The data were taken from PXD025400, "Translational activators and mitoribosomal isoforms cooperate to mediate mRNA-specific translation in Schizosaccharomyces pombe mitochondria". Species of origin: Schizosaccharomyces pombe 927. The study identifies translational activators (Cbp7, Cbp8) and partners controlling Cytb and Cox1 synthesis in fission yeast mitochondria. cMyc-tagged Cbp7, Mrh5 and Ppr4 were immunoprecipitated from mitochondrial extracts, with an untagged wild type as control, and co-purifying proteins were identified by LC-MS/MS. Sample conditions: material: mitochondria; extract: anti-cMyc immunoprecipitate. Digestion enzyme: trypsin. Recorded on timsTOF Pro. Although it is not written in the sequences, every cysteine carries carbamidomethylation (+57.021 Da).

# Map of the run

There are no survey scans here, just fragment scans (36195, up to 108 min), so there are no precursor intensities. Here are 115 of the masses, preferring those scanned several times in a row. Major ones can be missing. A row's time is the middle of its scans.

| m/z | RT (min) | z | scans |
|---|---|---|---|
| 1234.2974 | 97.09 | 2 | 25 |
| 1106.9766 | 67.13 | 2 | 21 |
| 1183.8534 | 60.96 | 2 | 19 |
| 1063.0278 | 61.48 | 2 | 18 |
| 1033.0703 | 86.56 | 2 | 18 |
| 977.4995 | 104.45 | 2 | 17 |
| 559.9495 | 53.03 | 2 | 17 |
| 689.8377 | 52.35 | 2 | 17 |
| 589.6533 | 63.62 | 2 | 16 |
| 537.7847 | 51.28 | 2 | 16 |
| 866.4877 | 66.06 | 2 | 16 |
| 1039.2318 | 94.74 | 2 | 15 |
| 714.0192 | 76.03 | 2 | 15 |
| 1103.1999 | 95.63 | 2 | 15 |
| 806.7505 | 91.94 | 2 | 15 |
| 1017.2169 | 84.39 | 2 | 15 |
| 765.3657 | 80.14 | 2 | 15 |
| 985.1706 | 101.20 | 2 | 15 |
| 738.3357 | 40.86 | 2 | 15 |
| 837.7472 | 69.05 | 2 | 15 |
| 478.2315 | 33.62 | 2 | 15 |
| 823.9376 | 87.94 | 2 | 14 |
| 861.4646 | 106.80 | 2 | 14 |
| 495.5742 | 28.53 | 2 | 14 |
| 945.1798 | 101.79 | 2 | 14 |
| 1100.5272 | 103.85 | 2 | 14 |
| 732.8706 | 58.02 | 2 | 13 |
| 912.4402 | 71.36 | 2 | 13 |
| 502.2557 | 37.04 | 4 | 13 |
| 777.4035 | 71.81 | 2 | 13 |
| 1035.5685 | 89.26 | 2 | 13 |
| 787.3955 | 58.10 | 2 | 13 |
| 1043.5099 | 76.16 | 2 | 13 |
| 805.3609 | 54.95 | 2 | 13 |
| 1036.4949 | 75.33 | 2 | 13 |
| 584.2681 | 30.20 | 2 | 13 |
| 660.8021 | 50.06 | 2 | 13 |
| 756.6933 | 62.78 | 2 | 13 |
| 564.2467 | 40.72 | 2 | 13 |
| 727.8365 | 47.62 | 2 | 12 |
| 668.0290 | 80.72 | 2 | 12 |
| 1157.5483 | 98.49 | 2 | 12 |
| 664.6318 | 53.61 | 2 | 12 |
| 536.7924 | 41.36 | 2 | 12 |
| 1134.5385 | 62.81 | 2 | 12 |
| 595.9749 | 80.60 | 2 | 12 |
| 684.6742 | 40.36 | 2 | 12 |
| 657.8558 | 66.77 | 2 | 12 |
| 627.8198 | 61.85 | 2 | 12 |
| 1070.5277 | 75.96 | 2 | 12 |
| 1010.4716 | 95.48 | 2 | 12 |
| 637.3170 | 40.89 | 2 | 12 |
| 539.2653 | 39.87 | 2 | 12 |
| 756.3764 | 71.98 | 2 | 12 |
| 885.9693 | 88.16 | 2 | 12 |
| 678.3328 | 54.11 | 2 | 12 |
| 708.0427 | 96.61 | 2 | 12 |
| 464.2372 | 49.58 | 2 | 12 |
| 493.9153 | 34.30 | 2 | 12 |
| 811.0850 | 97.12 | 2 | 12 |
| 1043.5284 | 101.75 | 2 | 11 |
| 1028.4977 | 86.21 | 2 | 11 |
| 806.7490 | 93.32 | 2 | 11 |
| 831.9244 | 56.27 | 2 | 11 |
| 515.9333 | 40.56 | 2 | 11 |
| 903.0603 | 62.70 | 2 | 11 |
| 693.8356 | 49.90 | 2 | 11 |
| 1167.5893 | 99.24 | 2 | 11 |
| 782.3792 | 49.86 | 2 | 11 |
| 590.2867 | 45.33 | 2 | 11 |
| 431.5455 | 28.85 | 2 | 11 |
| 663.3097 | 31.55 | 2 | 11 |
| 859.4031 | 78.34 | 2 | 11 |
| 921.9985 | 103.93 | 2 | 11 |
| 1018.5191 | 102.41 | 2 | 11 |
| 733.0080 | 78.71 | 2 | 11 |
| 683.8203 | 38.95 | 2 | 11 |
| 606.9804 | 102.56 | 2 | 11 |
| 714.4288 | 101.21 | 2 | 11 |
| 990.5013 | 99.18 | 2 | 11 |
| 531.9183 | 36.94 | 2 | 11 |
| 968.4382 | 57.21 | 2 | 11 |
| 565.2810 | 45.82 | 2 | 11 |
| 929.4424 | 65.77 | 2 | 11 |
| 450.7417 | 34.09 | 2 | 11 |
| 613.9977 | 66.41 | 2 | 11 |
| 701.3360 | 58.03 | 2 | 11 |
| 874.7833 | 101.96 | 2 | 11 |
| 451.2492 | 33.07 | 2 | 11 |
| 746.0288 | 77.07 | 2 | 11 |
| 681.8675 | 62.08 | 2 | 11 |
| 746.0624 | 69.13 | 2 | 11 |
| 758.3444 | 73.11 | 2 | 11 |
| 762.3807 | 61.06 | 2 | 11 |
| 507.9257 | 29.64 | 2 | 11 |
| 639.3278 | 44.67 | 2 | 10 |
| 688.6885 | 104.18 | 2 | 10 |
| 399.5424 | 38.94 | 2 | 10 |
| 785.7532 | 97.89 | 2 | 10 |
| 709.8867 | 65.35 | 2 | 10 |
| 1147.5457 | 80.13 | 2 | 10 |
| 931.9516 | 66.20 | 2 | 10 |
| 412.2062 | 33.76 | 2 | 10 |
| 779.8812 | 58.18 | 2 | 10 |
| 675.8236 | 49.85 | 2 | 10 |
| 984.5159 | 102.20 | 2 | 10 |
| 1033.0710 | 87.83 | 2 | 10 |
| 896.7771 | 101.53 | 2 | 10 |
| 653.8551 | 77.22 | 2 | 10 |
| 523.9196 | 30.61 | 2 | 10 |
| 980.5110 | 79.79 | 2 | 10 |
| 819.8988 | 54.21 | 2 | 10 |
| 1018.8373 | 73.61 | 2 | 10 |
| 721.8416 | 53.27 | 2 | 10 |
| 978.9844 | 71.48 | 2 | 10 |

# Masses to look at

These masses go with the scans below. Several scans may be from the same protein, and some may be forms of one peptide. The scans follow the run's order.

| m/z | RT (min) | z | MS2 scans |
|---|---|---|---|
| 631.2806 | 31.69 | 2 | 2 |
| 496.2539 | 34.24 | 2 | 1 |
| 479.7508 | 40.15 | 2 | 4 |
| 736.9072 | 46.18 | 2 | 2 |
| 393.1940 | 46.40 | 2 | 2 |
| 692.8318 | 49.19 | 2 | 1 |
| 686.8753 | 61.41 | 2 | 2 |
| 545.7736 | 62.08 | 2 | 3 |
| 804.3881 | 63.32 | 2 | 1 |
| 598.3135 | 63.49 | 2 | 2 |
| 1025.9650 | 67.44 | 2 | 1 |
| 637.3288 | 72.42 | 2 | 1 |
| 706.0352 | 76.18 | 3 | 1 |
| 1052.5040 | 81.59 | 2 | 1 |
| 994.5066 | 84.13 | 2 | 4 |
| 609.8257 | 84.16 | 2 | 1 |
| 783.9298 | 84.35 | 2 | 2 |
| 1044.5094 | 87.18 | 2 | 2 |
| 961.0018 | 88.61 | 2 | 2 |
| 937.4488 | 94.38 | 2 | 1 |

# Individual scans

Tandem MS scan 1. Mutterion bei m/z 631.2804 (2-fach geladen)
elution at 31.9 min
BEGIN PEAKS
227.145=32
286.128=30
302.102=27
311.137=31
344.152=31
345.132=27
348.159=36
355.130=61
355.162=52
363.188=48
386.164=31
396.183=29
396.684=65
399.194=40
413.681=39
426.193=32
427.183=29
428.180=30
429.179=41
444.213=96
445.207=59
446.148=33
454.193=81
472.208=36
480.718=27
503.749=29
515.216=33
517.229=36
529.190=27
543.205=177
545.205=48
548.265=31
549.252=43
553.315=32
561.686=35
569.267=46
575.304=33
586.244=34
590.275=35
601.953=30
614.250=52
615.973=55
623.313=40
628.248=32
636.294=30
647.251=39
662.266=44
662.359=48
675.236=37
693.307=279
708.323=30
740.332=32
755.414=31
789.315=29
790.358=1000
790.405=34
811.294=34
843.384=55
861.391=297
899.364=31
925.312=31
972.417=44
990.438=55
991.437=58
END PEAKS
Ranked matches: {"GDVEAPGSDADTK": "99%"}
Peak identities:
  355.162 int(EAPG)
  363.188 y_3
  428.180 int(PGSDA)
  444.213 a_5
  454.193 b_5-H2O
  472.208 b_5
  543.205 int(PGSDAD)
  549.252 y_5
  569.267 b_6
  636.294 y_6
  693.307 y_7
  790.358 y_8
  843.384 y_9-H2O
  861.391 y_9
  899.364 b_10
  972.417 y_10-H2O
  990.438 y_10
  991.437 y_10 isotope

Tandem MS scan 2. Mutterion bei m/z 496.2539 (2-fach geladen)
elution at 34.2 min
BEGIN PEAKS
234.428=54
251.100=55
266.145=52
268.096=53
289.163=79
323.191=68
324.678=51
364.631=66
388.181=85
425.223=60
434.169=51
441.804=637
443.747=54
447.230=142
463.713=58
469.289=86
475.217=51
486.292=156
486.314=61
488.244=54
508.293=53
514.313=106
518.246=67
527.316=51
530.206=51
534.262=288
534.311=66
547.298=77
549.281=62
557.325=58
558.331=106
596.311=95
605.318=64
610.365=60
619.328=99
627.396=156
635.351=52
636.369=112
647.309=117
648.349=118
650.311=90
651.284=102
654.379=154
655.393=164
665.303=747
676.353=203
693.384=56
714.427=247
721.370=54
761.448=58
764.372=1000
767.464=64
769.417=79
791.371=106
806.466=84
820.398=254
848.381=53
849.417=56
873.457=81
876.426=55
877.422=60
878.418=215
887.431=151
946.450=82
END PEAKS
Ranked matches: {"NIVMSQSGR": "90%"}
Peak identities:
  434.169 int(MSQS)
  447.230 y_4
  534.262 y_5
  665.303 y_6
  764.372 y_7

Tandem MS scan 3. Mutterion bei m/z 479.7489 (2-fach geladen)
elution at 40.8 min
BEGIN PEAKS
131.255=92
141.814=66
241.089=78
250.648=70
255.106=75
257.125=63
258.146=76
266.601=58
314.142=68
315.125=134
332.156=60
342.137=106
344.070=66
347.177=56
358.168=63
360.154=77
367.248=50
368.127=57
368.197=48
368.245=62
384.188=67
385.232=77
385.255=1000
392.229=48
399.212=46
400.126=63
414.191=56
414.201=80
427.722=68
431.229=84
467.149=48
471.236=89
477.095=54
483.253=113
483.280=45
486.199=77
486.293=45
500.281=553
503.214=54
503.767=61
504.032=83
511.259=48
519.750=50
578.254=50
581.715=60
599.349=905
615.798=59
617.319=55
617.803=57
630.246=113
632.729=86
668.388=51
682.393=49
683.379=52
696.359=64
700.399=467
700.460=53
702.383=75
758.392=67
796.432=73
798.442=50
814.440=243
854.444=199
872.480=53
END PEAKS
Ranked matches: {"SGNTVDPLR": "99%"}
Peak identities:
  241.089 b_3-H2O
  250.648 y_4^2
  332.156 a_4
  342.137 b_4-H2O
  360.154 b_4
  385.255 y_3
  399.212 y_7-NH3^2
  427.722 y_8-NH3^2
  471.236 precursor-NH3^2
  483.253 y_4-NH3
  500.281 y_4
  599.349 y_5
  682.393 y_6-H2O
  683.379 y_6-NH3
  700.399 y_6
  796.432 y_7-H2O
  814.440 y_7
  854.444 y_8-NH3

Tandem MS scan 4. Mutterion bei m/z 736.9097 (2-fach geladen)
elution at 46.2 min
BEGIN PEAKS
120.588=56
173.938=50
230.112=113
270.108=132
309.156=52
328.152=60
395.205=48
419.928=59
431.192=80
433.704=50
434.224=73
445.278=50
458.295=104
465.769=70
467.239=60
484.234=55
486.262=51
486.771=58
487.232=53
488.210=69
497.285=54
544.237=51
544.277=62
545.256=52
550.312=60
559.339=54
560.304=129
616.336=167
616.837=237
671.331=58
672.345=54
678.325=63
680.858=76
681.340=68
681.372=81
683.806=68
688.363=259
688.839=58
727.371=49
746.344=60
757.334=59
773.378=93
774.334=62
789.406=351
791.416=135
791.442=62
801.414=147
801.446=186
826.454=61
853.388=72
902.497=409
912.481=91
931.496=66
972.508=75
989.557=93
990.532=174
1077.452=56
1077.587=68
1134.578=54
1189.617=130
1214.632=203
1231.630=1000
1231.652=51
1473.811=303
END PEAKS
Ranked matches: {"IKPGFEGGQTPITK": "90%"}
Peak identities:
  431.192 int(PGFE)
  458.295 y_4
  488.210 int(PGFEG)
  559.339 y_5
  801.446 y_8
  912.481 y_9-H2O
  1134.578 y_11
  1231.630 y_12

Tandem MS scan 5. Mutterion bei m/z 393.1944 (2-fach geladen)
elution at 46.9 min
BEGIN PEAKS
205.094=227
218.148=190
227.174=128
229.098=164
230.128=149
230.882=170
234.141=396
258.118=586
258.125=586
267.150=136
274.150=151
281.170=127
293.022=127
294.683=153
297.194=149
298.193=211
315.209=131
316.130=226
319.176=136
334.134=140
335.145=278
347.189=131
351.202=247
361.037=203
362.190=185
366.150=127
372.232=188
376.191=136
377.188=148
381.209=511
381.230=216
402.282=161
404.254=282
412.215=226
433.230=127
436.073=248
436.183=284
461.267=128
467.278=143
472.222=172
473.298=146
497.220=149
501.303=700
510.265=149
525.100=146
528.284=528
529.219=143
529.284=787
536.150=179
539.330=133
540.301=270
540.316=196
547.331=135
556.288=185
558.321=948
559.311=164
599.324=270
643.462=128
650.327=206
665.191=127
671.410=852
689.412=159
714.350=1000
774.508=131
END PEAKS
Ranked matches: {"ADAFFSK": "99%"}
Peak identities:
  234.141 y_2
  381.209 y_3
  510.265 y_4-H2O
  528.284 y_4
  599.324 y_5
  714.350 y_6

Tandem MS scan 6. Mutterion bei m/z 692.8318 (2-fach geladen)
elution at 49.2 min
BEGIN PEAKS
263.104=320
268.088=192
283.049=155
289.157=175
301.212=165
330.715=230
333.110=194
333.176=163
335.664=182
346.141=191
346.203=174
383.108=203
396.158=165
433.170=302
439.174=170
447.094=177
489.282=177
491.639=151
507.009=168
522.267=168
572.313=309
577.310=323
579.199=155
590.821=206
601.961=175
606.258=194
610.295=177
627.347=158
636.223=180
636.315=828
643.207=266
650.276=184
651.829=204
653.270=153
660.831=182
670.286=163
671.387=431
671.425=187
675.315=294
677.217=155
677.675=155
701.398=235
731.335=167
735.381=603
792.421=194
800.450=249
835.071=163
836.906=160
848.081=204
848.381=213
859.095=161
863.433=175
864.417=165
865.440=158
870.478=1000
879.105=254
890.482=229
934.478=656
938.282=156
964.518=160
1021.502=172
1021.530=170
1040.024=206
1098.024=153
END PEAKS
Ranked matches: {"FDTSAQVM(ox)VTGGR": "99%"}
Peak identities:
  263.104 b_2
  289.157 y_3
  346.141 b_3-H2O
  433.170 b_4-H2O
  489.282 y_5
  572.313 y_6-CH4SO
  610.295 y_12-H2O^2
  636.315 y_6
  650.276 b_6
  660.831 precursor-CH4SO^2
  671.387 y_7-CH4SO
  731.335 b_7-H2O
  735.381 y_7
  863.433 y_8
  870.478 y_9-CH4SO
  934.478 y_9
  1021.502 y_10

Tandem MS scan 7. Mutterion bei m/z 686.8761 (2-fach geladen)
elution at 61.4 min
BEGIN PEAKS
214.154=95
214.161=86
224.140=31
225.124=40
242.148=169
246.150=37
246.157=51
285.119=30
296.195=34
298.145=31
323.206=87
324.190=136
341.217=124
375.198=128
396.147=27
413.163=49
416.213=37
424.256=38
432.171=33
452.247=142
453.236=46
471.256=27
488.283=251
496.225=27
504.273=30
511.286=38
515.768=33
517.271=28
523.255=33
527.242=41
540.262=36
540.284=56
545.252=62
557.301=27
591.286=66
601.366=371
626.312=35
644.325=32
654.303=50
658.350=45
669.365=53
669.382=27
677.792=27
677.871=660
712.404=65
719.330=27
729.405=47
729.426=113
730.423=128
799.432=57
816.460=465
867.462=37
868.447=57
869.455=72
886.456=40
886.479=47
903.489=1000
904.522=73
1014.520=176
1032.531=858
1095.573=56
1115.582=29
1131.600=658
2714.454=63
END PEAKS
Ranked matches: {"QLVESSQLLEAR": "99%"}
Peak identities:
  214.154 a_2
  224.140 b_2-H2O
  225.124 b_2-NH3
  242.148 b_2
  246.157 y_2
  323.206 b_3-H2O
  324.190 b_3-NH3
  341.217 b_3
  375.198 y_3
  416.213 int(SSQL)
  432.171 int(ESSQ)
  452.247 y_8^2
  453.236 b_4-NH3
  471.256 y_4-NH3
  488.283 y_4
  540.262 b_5-NH3
  601.366 y_5
  626.312 b_6-H2O
  644.325 b_6
  677.871 precursor-H2O^2
  712.404 y_6-NH3
  729.426 y_6
  799.432 y_7-NH3
  816.460 y_7
  867.462 b_8-H2O
  868.447 b_8-NH3
  886.456 y_8-NH3
  903.489 y_8
  1014.520 y_9-H2O
  1032.531 y_9
  1131.600 y_10

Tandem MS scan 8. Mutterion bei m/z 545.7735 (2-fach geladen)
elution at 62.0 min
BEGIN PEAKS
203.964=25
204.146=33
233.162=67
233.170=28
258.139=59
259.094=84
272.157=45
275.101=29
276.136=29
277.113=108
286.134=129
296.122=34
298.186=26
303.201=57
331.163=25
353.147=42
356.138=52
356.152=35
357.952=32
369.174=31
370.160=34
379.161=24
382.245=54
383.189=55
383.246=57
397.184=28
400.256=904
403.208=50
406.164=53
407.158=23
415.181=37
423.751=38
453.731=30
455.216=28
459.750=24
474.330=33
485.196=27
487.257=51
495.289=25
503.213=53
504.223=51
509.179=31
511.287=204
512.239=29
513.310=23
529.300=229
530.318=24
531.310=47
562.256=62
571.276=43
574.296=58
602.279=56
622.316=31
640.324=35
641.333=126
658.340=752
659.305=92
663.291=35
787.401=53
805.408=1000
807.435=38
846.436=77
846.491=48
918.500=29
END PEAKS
Ranked matches: {"DGLFEEPVGK": "99%"}
Peak identities:
  259.094 int(EE)
  303.201 y_3
  382.245 y_4-H2O
  400.256 y_4
  403.208 y_7^2
  406.164 int(FEE)
  455.216 int(EEPV)
  459.750 y_8^2
  503.213 int(FEEP)
  511.287 y_5-H2O
  529.300 y_5
  562.256 b_5
  640.324 y_6-H2O
  658.340 y_6
  787.401 y_7-H2O
  805.408 y_7
  918.500 y_8

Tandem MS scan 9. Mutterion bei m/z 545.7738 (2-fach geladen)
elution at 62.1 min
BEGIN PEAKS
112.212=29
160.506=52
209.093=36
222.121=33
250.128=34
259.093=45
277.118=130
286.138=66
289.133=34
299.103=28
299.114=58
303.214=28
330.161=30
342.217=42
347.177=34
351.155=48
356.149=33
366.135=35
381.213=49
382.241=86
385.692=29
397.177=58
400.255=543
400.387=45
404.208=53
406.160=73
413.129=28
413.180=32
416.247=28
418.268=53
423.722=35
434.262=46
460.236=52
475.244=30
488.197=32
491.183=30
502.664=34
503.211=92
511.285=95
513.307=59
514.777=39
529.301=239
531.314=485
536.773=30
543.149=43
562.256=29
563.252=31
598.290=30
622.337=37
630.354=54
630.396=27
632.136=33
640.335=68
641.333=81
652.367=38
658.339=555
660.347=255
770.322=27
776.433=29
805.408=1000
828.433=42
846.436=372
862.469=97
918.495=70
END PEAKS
Same precursor as scan 8 and at about the same time. Recurring here: that scan's b_5, y_4, y_5, y_6, y_7 and y_8.
Ranked matches: {"DGLFEEPVGK": "99%"}
Peak identities:
  259.093 int(EE)
  277.118 int(FE)
  286.138 b_3
  400.255 y_4
  406.160 int(FEE)
  503.211 int(FEEP)
  511.285 y_5-H2O
  529.301 y_5
  536.773 precursor-H2O^2
  562.256 b_5
  640.335 y_6-H2O
  658.339 y_6
  770.322 b_7-H2O
  805.408 y_7
  918.495 y_8

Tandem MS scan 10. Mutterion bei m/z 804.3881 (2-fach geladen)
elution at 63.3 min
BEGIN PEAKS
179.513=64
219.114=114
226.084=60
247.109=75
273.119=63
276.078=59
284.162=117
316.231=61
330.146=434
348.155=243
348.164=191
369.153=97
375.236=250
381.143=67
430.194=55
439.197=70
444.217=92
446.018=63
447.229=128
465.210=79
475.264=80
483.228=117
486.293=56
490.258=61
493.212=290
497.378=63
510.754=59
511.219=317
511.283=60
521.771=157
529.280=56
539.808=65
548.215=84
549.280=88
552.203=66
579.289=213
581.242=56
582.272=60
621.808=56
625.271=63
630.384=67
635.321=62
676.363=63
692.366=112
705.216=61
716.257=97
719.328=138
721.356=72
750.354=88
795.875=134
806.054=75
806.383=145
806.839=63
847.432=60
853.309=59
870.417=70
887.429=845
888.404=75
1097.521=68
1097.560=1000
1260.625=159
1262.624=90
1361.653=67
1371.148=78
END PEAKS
Ranked matches: {"M(ox)VTYPIPANDDSLR": "99%"}
Peak identities:
  219.114 a_2
  247.109 b_2
  330.146 b_3-H2O
  348.155 b_3
  375.236 y_3
  444.217 y_8^2
  483.228 a_4
  490.258 y_4
  493.212 b_4-H2O
  511.219 b_4
  549.280 y_10^2
  621.808 y_11-H2O^2
  719.328 y_6
  721.356 b_6
  795.875 precursor-NH3^2
  887.429 y_8
  1097.560 y_10
  1260.625 y_11
  1361.653 y_12

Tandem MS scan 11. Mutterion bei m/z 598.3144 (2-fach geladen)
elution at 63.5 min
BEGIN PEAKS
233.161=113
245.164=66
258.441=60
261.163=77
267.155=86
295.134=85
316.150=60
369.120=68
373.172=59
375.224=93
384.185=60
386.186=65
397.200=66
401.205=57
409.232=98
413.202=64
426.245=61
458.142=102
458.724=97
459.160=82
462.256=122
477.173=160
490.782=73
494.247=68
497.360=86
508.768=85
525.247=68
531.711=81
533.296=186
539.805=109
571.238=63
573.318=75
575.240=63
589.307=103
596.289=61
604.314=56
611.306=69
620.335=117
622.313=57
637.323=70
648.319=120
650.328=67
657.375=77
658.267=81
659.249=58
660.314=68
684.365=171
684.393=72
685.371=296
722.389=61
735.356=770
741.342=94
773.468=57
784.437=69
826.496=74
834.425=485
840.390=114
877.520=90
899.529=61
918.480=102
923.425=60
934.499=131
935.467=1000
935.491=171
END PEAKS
Ranked matches: {"FLTVSDASDLK": "99%"}
Peak identities:
  233.161 a_2
  261.163 b_2
  267.155 y_5^2
  316.150 y_6-NH3^2
  373.172 int(VSDA)
  375.224 y_3
  462.256 y_4
  533.296 y_5
  589.307 precursor-H2O^2
  648.319 y_6
  735.356 y_7
  834.425 y_8
  935.467 y_9

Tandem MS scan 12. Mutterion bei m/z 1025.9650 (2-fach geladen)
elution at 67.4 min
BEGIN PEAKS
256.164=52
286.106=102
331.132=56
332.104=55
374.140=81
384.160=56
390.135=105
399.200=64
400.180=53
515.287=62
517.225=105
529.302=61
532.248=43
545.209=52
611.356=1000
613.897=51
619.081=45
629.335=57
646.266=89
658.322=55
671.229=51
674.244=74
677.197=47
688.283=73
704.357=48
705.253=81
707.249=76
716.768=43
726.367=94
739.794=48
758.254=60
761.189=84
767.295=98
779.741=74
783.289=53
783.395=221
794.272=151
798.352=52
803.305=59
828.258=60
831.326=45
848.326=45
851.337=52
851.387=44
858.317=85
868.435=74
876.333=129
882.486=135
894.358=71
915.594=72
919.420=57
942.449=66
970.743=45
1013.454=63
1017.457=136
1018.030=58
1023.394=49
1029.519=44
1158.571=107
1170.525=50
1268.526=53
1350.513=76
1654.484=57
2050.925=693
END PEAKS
Ranked matches: {"SSEDSSNSVEFVGDPPLER": "90%"}
Peak identities:
  286.106 b_3-H2O
  332.104 int(SED)
  611.356 y_5
  629.335 y_11^2
  707.249 b_7
  726.367 y_6
  783.395 y_7
  794.272 b_8
  876.333 b_9-NH3
  1017.457 precursor-NH3^2
  1029.519 y_9
  1158.571 y_10
  1268.526 b_12

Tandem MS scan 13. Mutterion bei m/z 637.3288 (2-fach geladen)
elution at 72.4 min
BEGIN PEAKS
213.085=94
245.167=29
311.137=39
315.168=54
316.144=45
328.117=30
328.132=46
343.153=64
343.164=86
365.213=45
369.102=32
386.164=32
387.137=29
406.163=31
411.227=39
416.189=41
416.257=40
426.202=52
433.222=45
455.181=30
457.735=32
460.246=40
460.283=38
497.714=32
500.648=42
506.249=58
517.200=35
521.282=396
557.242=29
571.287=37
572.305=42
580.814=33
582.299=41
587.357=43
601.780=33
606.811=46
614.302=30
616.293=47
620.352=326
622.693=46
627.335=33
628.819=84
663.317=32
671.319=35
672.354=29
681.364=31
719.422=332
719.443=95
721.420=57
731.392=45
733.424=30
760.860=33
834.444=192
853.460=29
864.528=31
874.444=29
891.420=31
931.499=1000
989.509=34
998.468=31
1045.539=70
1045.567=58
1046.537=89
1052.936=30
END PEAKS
Ranked matches: {"DLNPDVVAFQR": "99%"}
Peak identities:
  213.085 int(PD)
  315.168 a_3
  343.164 b_3
  411.227 int(PDVV)
  433.222 y_3-NH3
  457.735 y_8-NH3^2
  521.282 y_4
  620.352 y_5
  628.819 precursor-NH3^2
  719.422 y_6
  834.444 y_7
  931.499 y_8
  1045.539 y_9
  1046.537 y_9 isotope

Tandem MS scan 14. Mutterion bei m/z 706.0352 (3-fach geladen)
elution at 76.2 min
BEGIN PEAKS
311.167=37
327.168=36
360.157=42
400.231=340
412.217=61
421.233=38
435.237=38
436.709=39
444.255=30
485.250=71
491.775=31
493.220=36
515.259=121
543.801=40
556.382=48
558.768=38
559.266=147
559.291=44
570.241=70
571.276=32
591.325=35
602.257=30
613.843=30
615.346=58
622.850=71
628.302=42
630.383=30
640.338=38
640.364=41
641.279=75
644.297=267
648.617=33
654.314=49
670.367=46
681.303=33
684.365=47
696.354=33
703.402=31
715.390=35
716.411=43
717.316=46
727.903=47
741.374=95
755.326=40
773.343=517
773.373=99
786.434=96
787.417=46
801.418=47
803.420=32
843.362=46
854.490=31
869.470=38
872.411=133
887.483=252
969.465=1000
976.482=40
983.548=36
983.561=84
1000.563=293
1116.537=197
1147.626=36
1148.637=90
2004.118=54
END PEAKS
Ranked matches: {"KISESLGATLFPVEEDAPGR": "99%"}
Peak identities:
  400.231 y_4
  435.237 b_9-H2O^2
  436.709 y_8^2
  491.775 b_10-H2O^2
  515.259 y_5
  558.768 y_10^2
  570.241 int(PVEED)
  613.843 b_12-H2O^2
  622.850 b_12^2
  640.364 b_6-H2O
  641.279 int(PVEEDA)
  644.297 y_6
  715.390 b_7
  727.903 b_14-H2O^2
  755.326 y_7-H2O
  773.343 y_7
  786.434 b_8
  801.418 b_15^2
  869.470 b_9-H2O
  872.411 y_8
  887.483 b_9
  969.465 y_9
  983.548 b_10-NH3
  1000.563 b_10
  1116.537 y_10
  1147.626 b_11

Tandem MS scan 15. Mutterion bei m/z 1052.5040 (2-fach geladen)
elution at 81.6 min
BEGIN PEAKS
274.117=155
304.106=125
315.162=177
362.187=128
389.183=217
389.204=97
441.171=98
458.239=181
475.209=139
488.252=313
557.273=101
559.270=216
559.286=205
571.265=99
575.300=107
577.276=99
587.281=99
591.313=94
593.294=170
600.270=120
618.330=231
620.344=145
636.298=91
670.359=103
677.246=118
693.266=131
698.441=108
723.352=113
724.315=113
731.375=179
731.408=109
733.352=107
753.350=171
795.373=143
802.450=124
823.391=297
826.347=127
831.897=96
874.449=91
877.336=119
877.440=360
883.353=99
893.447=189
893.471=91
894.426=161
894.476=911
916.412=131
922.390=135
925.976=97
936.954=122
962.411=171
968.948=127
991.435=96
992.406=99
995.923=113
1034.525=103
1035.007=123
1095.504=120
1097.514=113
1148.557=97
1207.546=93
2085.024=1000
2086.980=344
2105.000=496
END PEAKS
Ranked matches: {"CLIAEGWCPTANLPM(ox)VQK": "90%"}
Peak identities:
  274.117 b_2
  458.239 b_4
  559.286 a_5
  587.281 b_5
  618.330 y_5
  731.408 y_6

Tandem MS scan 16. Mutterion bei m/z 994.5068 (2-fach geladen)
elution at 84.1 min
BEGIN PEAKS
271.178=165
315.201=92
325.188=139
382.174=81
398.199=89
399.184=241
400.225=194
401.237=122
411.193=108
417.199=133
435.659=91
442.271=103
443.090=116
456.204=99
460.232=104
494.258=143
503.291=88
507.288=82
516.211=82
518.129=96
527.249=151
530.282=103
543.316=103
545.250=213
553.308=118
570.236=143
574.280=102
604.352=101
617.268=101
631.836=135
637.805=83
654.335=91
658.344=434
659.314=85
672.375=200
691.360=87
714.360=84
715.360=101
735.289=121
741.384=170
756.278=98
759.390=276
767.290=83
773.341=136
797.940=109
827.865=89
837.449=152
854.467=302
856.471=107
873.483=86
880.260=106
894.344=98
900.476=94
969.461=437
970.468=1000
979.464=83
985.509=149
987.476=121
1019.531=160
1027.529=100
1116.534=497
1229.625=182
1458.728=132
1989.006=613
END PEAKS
Compared with scan 14, the neutral mass is about 128.08 Da lighter. Recurring here: that scan's y_4, y_7, y_9 and y_10. Shifted by that mass: that scan's b_8 to 658.344 (b_7 here), b_9 to 759.390 (b_8 here), b_11 to 1019.531 (b_10 here).
Ranked matches: {"ISESLGATLFPVEEDAPGR": "90%"}
Peak identities:
  399.184 b_4-H2O
  400.225 y_4
  417.199 b_4
  530.282 b_5
  658.344 b_7
  741.384 b_8-H2O
  759.390 b_8
  773.341 y_7
  854.467 b_9-H2O
  969.461 y_9
  985.509 precursor-H2O^2
  1019.531 b_10
  1116.534 y_10
  1229.625 y_11
  1458.728 y_14

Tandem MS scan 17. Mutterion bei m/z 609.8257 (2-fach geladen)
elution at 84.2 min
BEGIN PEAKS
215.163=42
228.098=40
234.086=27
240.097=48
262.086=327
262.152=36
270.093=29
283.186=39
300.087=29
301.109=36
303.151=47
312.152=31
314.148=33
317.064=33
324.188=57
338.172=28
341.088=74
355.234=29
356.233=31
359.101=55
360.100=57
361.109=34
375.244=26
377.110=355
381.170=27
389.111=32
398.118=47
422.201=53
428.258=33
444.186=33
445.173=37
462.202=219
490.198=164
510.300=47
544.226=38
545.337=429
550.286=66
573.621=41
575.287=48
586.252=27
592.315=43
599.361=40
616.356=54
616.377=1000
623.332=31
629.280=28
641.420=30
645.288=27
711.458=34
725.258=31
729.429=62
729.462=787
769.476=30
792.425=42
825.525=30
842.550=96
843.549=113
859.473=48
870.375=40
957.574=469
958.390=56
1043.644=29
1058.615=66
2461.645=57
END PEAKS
Ranked matches: {"CTDLIAGLLSR": "99%"}
Peak identities:
  262.086 b_2
  262.152 y_2
  355.234 int(LIAG)
  356.233 y_7-H2O^2
  359.101 b_3-H2O
  377.110 b_3
  462.202 a_4
  490.198 b_4
  545.337 y_5
  616.377 y_6
  711.458 y_7-H2O
  729.462 y_7
  825.525 y_8-NH3
  842.550 y_8
  957.574 y_9
  1058.615 y_10

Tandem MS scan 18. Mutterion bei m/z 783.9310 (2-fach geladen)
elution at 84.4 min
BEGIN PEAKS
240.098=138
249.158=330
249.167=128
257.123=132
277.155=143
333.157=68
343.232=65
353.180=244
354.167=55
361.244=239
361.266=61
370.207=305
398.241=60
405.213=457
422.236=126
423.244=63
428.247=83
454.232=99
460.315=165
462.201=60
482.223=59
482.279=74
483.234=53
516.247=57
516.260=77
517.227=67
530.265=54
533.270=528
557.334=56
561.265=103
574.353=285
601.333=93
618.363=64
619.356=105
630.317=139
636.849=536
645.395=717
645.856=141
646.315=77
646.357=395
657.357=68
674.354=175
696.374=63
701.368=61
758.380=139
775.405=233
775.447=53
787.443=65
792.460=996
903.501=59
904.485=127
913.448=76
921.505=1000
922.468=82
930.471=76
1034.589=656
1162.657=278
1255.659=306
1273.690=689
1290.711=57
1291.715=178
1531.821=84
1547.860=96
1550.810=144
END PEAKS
Ranked matches: {"YLQQLEFANVLTK": "99%"}
Peak identities:
  249.158 a_2
  257.123 int(QQ)
  277.155 b_2
  333.157 int(FAN)
  343.232 y_3-H2O
  361.244 y_3
  370.207 int(LQQ)
  398.241 int(ANVL)
  405.213 b_3
  428.247 int(NVLT)
  460.315 y_4
  462.201 int(EFAN)
  516.247 b_4-NH3
  533.270 b_4
  557.334 y_5-NH3
  574.353 y_5
  618.363 a_5
  636.849 y_11-H2O^2
  645.395 y_6
  645.856 y_11^2
  646.357 b_5
  758.380 b_6-NH3
  775.405 b_6
  792.460 y_7
  903.501 y_8-H2O
  904.485 y_8-NH3
  921.505 y_8
  922.468 b_7
  1034.589 y_9
  1162.657 y_10
  1273.690 y_11-NH3
  1290.711 y_11

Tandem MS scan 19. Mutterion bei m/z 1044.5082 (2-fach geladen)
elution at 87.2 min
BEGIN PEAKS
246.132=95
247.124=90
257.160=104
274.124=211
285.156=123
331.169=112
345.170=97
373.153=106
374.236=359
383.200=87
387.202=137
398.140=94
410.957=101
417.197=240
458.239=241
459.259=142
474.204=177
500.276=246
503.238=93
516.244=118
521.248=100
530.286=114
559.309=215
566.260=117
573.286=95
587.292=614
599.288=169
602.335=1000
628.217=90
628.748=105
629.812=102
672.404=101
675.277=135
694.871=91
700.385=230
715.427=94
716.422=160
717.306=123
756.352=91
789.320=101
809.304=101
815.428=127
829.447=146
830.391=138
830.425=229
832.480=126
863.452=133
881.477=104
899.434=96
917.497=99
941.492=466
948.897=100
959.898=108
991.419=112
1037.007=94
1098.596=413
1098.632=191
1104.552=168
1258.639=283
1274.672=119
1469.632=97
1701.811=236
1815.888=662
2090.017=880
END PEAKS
Relative to scan 15, the neutral mass is about 15.99 Da lighter. The peaks in common include scan 15's b_2, b_4 and b_5. Moved by the same mass: that scan's y_5 to 602.335, y_6 to 715.427.
Ranked matches: {"CLIAEGWCPTANLPMVQK": "99%"}
Peak identities:
  246.132 a_2
  257.160 y_2-H2O
  274.124 b_2
  373.153 int(EGW)
  374.236 y_3
  387.202 b_3
  458.239 b_4
  587.292 b_5
  602.335 y_5
  629.812 y_11^2
  715.427 y_6
  829.447 y_7
  830.391 b_7
  899.434 y_16-NH3^2
  1098.596 y_10
  1258.639 y_11
  1469.632 b_13-NH3
  1701.811 y_15

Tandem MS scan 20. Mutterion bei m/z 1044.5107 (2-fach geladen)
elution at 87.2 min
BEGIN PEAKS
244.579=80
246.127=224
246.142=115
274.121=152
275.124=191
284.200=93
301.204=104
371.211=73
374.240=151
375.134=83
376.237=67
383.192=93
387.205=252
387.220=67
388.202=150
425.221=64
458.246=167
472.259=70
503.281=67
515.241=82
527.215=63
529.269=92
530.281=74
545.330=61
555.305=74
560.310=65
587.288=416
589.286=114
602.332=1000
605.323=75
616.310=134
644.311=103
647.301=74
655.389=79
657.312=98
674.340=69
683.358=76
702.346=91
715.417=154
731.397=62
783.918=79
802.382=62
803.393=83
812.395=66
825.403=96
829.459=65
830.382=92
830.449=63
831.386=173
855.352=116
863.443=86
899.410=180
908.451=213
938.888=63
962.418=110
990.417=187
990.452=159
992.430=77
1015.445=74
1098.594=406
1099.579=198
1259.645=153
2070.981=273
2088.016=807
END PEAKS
The same precursor as scan 19 and at about the same time. The peaks in common include that scan's b_4, b_5, b_7, y_3, y_5, y_6, y_7 and y_10.
Ranked matches: {"CLIAEGWCPTANLPMVQK": "99%"}
Peak identities:
  246.127 a_2
  274.121 b_2
  374.240 y_3
  387.205 b_3
  458.246 b_4
  587.288 b_5
  602.332 y_5
  616.310 a_6
  644.311 b_6
  715.417 y_6
  829.459 y_7
  830.382 b_7
  962.418 a_8
  990.417 b_8
  1098.594 y_10
  2088.016 precursor

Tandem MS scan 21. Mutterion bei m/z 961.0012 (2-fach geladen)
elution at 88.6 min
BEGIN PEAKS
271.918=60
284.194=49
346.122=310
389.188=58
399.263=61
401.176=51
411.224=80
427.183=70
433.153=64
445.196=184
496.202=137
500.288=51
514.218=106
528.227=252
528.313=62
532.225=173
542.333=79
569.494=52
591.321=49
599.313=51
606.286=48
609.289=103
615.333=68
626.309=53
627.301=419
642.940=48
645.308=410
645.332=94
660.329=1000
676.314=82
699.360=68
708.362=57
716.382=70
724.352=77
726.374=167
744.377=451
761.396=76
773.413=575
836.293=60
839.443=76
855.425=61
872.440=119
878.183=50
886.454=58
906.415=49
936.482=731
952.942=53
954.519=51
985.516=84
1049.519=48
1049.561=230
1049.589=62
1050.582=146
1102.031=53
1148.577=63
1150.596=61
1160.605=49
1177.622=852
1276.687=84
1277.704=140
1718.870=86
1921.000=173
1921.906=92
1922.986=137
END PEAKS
Ranked matches: {"SEEVSLVQLYLPTESAR": "99%"}
Peak identities:
  346.122 b_3
  399.263 int(VSLV)
  427.183 b_4-H2O
  445.196 b_4
  514.218 b_5-H2O
  532.225 b_5
  627.301 b_6-H2O
  645.308 b_6
  660.329 y_6
  716.382 a_7
  726.374 b_7-H2O
  744.377 b_7
  773.413 y_7
  872.440 b_8
  936.482 y_8
  985.516 b_9
  1049.561 y_9
  1148.577 b_10
  1160.605 y_10-NH3
  1177.622 y_10
  1276.687 y_11
  1921.000 precursor

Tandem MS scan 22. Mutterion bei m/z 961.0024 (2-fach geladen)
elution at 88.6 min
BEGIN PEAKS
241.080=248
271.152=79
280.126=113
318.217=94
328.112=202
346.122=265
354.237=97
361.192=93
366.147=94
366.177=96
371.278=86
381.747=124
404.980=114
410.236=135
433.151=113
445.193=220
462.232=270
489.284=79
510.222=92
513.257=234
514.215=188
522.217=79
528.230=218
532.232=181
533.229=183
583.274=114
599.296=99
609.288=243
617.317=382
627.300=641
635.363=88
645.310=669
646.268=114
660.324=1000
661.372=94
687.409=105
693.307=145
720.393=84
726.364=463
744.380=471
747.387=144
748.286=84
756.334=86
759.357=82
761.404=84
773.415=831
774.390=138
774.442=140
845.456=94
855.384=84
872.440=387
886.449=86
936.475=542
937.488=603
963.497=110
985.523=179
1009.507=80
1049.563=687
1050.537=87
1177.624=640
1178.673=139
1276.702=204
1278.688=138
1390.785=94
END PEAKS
Same precursor as scan 21 and at about the same time. Shared peaks include that scan's b_8, b_9, y_6, y_7, y_8, y_9, y_10 and y_11.
Ranked matches: {"SEEVSLVQLYLPTESAR": "99%"}
Peak identities:
  328.112 b_3-H2O
  346.122 b_3
  445.193 b_4
  462.232 y_4
  514.215 b_5-H2O
  532.232 b_5
  617.317 a_6
  627.300 b_6-H2O
  645.310 b_6
  660.324 y_6
  726.364 b_7-H2O
  744.380 b_7
  773.415 y_7
  872.440 b_8
  936.475 y_8
  985.523 b_9
  1049.563 y_9
  1177.624 y_10
  1276.702 y_11

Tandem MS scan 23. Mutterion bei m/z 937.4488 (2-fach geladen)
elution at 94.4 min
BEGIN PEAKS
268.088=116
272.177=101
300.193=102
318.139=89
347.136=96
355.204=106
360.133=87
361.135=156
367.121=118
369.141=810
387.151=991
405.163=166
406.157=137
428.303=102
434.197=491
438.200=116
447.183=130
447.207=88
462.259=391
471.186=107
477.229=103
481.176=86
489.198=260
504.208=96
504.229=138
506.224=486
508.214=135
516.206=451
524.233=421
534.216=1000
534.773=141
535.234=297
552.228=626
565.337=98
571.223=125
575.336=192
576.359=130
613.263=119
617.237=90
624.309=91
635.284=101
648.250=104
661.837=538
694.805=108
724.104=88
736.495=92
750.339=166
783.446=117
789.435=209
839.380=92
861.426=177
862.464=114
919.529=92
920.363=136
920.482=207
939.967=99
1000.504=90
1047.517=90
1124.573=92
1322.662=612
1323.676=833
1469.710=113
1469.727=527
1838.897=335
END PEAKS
Ranked matches: {"TDSTFPTGFMDVISVEK": "90%"}
Peak identities:
  300.193 int(VIS)
  387.151 b_4-H2O
  405.163 b_4
  462.259 y_4
  524.233 a_5
  534.216 b_5-H2O
  552.228 b_5
  575.336 y_5
  661.837 y_12^2
  750.339 b_7
  789.435 y_7
  920.482 y_8
  1124.573 y_10
  1322.662 y_12
  1323.676 y_12 isotope
  1469.727 y_13

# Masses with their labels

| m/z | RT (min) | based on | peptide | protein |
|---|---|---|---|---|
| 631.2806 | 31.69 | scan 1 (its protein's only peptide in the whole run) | GDVEAPGSDADTK | SPBC30D10.09c (rests on one peptide) |
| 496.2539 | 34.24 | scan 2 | NIVMSQSGR | dsc1 |
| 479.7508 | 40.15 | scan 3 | SGNTVDPLR | vph1 |
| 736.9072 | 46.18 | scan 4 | IKPGFEGGQTPITK | mrpl10 |
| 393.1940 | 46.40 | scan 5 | ADAFFSK | vph1 |
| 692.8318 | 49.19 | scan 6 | FDTSAQVM(ox)VTGGR | rps402 (or a close relative) |
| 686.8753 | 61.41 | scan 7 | QLVESSQLLEAR | vph1 |
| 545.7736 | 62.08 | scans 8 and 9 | DGLFEEPVGK | dsc1 |
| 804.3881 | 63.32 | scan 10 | M(ox)VTYPIPANDDSLR | mrp4 |
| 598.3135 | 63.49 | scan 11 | FLTVSDASDLK | vps902 |
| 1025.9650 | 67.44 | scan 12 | SSEDSSNSVEFVGDPPLER | vps902 |
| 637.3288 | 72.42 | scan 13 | DLNPDVVAFQR | vph1 |
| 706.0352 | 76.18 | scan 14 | KISESLGATLFPVEEDAPGR | vph1 |
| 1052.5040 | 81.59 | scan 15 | CLIAEGWCPTANLPM(ox)VQK | vph1 |
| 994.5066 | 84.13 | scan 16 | ISESLGATLFPVEEDAPGR | vph1 |
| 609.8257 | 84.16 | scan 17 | CTDLIAGLLSR | mrp4 |
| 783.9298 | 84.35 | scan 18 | YLQQLEFANVLTK | vph1 |
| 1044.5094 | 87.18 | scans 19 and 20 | CLIAEGWCPTANLPMVQK | vph1 |
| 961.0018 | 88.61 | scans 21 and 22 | SEEVSLVQLYLPTESAR | vph1 |
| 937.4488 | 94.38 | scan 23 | TDSTFPTGFMDVISVEK | rps402 (or a close relative) |

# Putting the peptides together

- Scans 2, 8 and 9: 2 peptides of DSC E3 ubiquitin ligase complex subunit 1 (dsc1, O43085). These scans cover residues 77-86 and 124-132 of its 695 residues.
- Scans 3, 5, 7, 13, 14, 15, 16, 18, 19, 20, 21 and 22: 9 peptides of V-type proton ATPase subunit a (vph1, O13742). These scans cover residues 8-24, 40-50, 114-154, 265-284 and 348-365 of its 831 residues.
- Scans 6 and 23: 2 peptides of Small ribosomal subunit protein eS4B (rps402, Q9USW5). These scans cover residues 78-94 and 175-187 of its 262 residues. Each could also come from a close relative.
- Scans 10 and 17: 2 peptides of Small ribosomal subunit protein uS2m (mrp4, O13970). These scans cover residues 217-241 of its 263 residues.
- Scans 11 and 12: 2 peptides of Vacuolar protein sorting-associated protein 9b (vps902, O94388). These scans cover residues 348-377 of its 402 residues.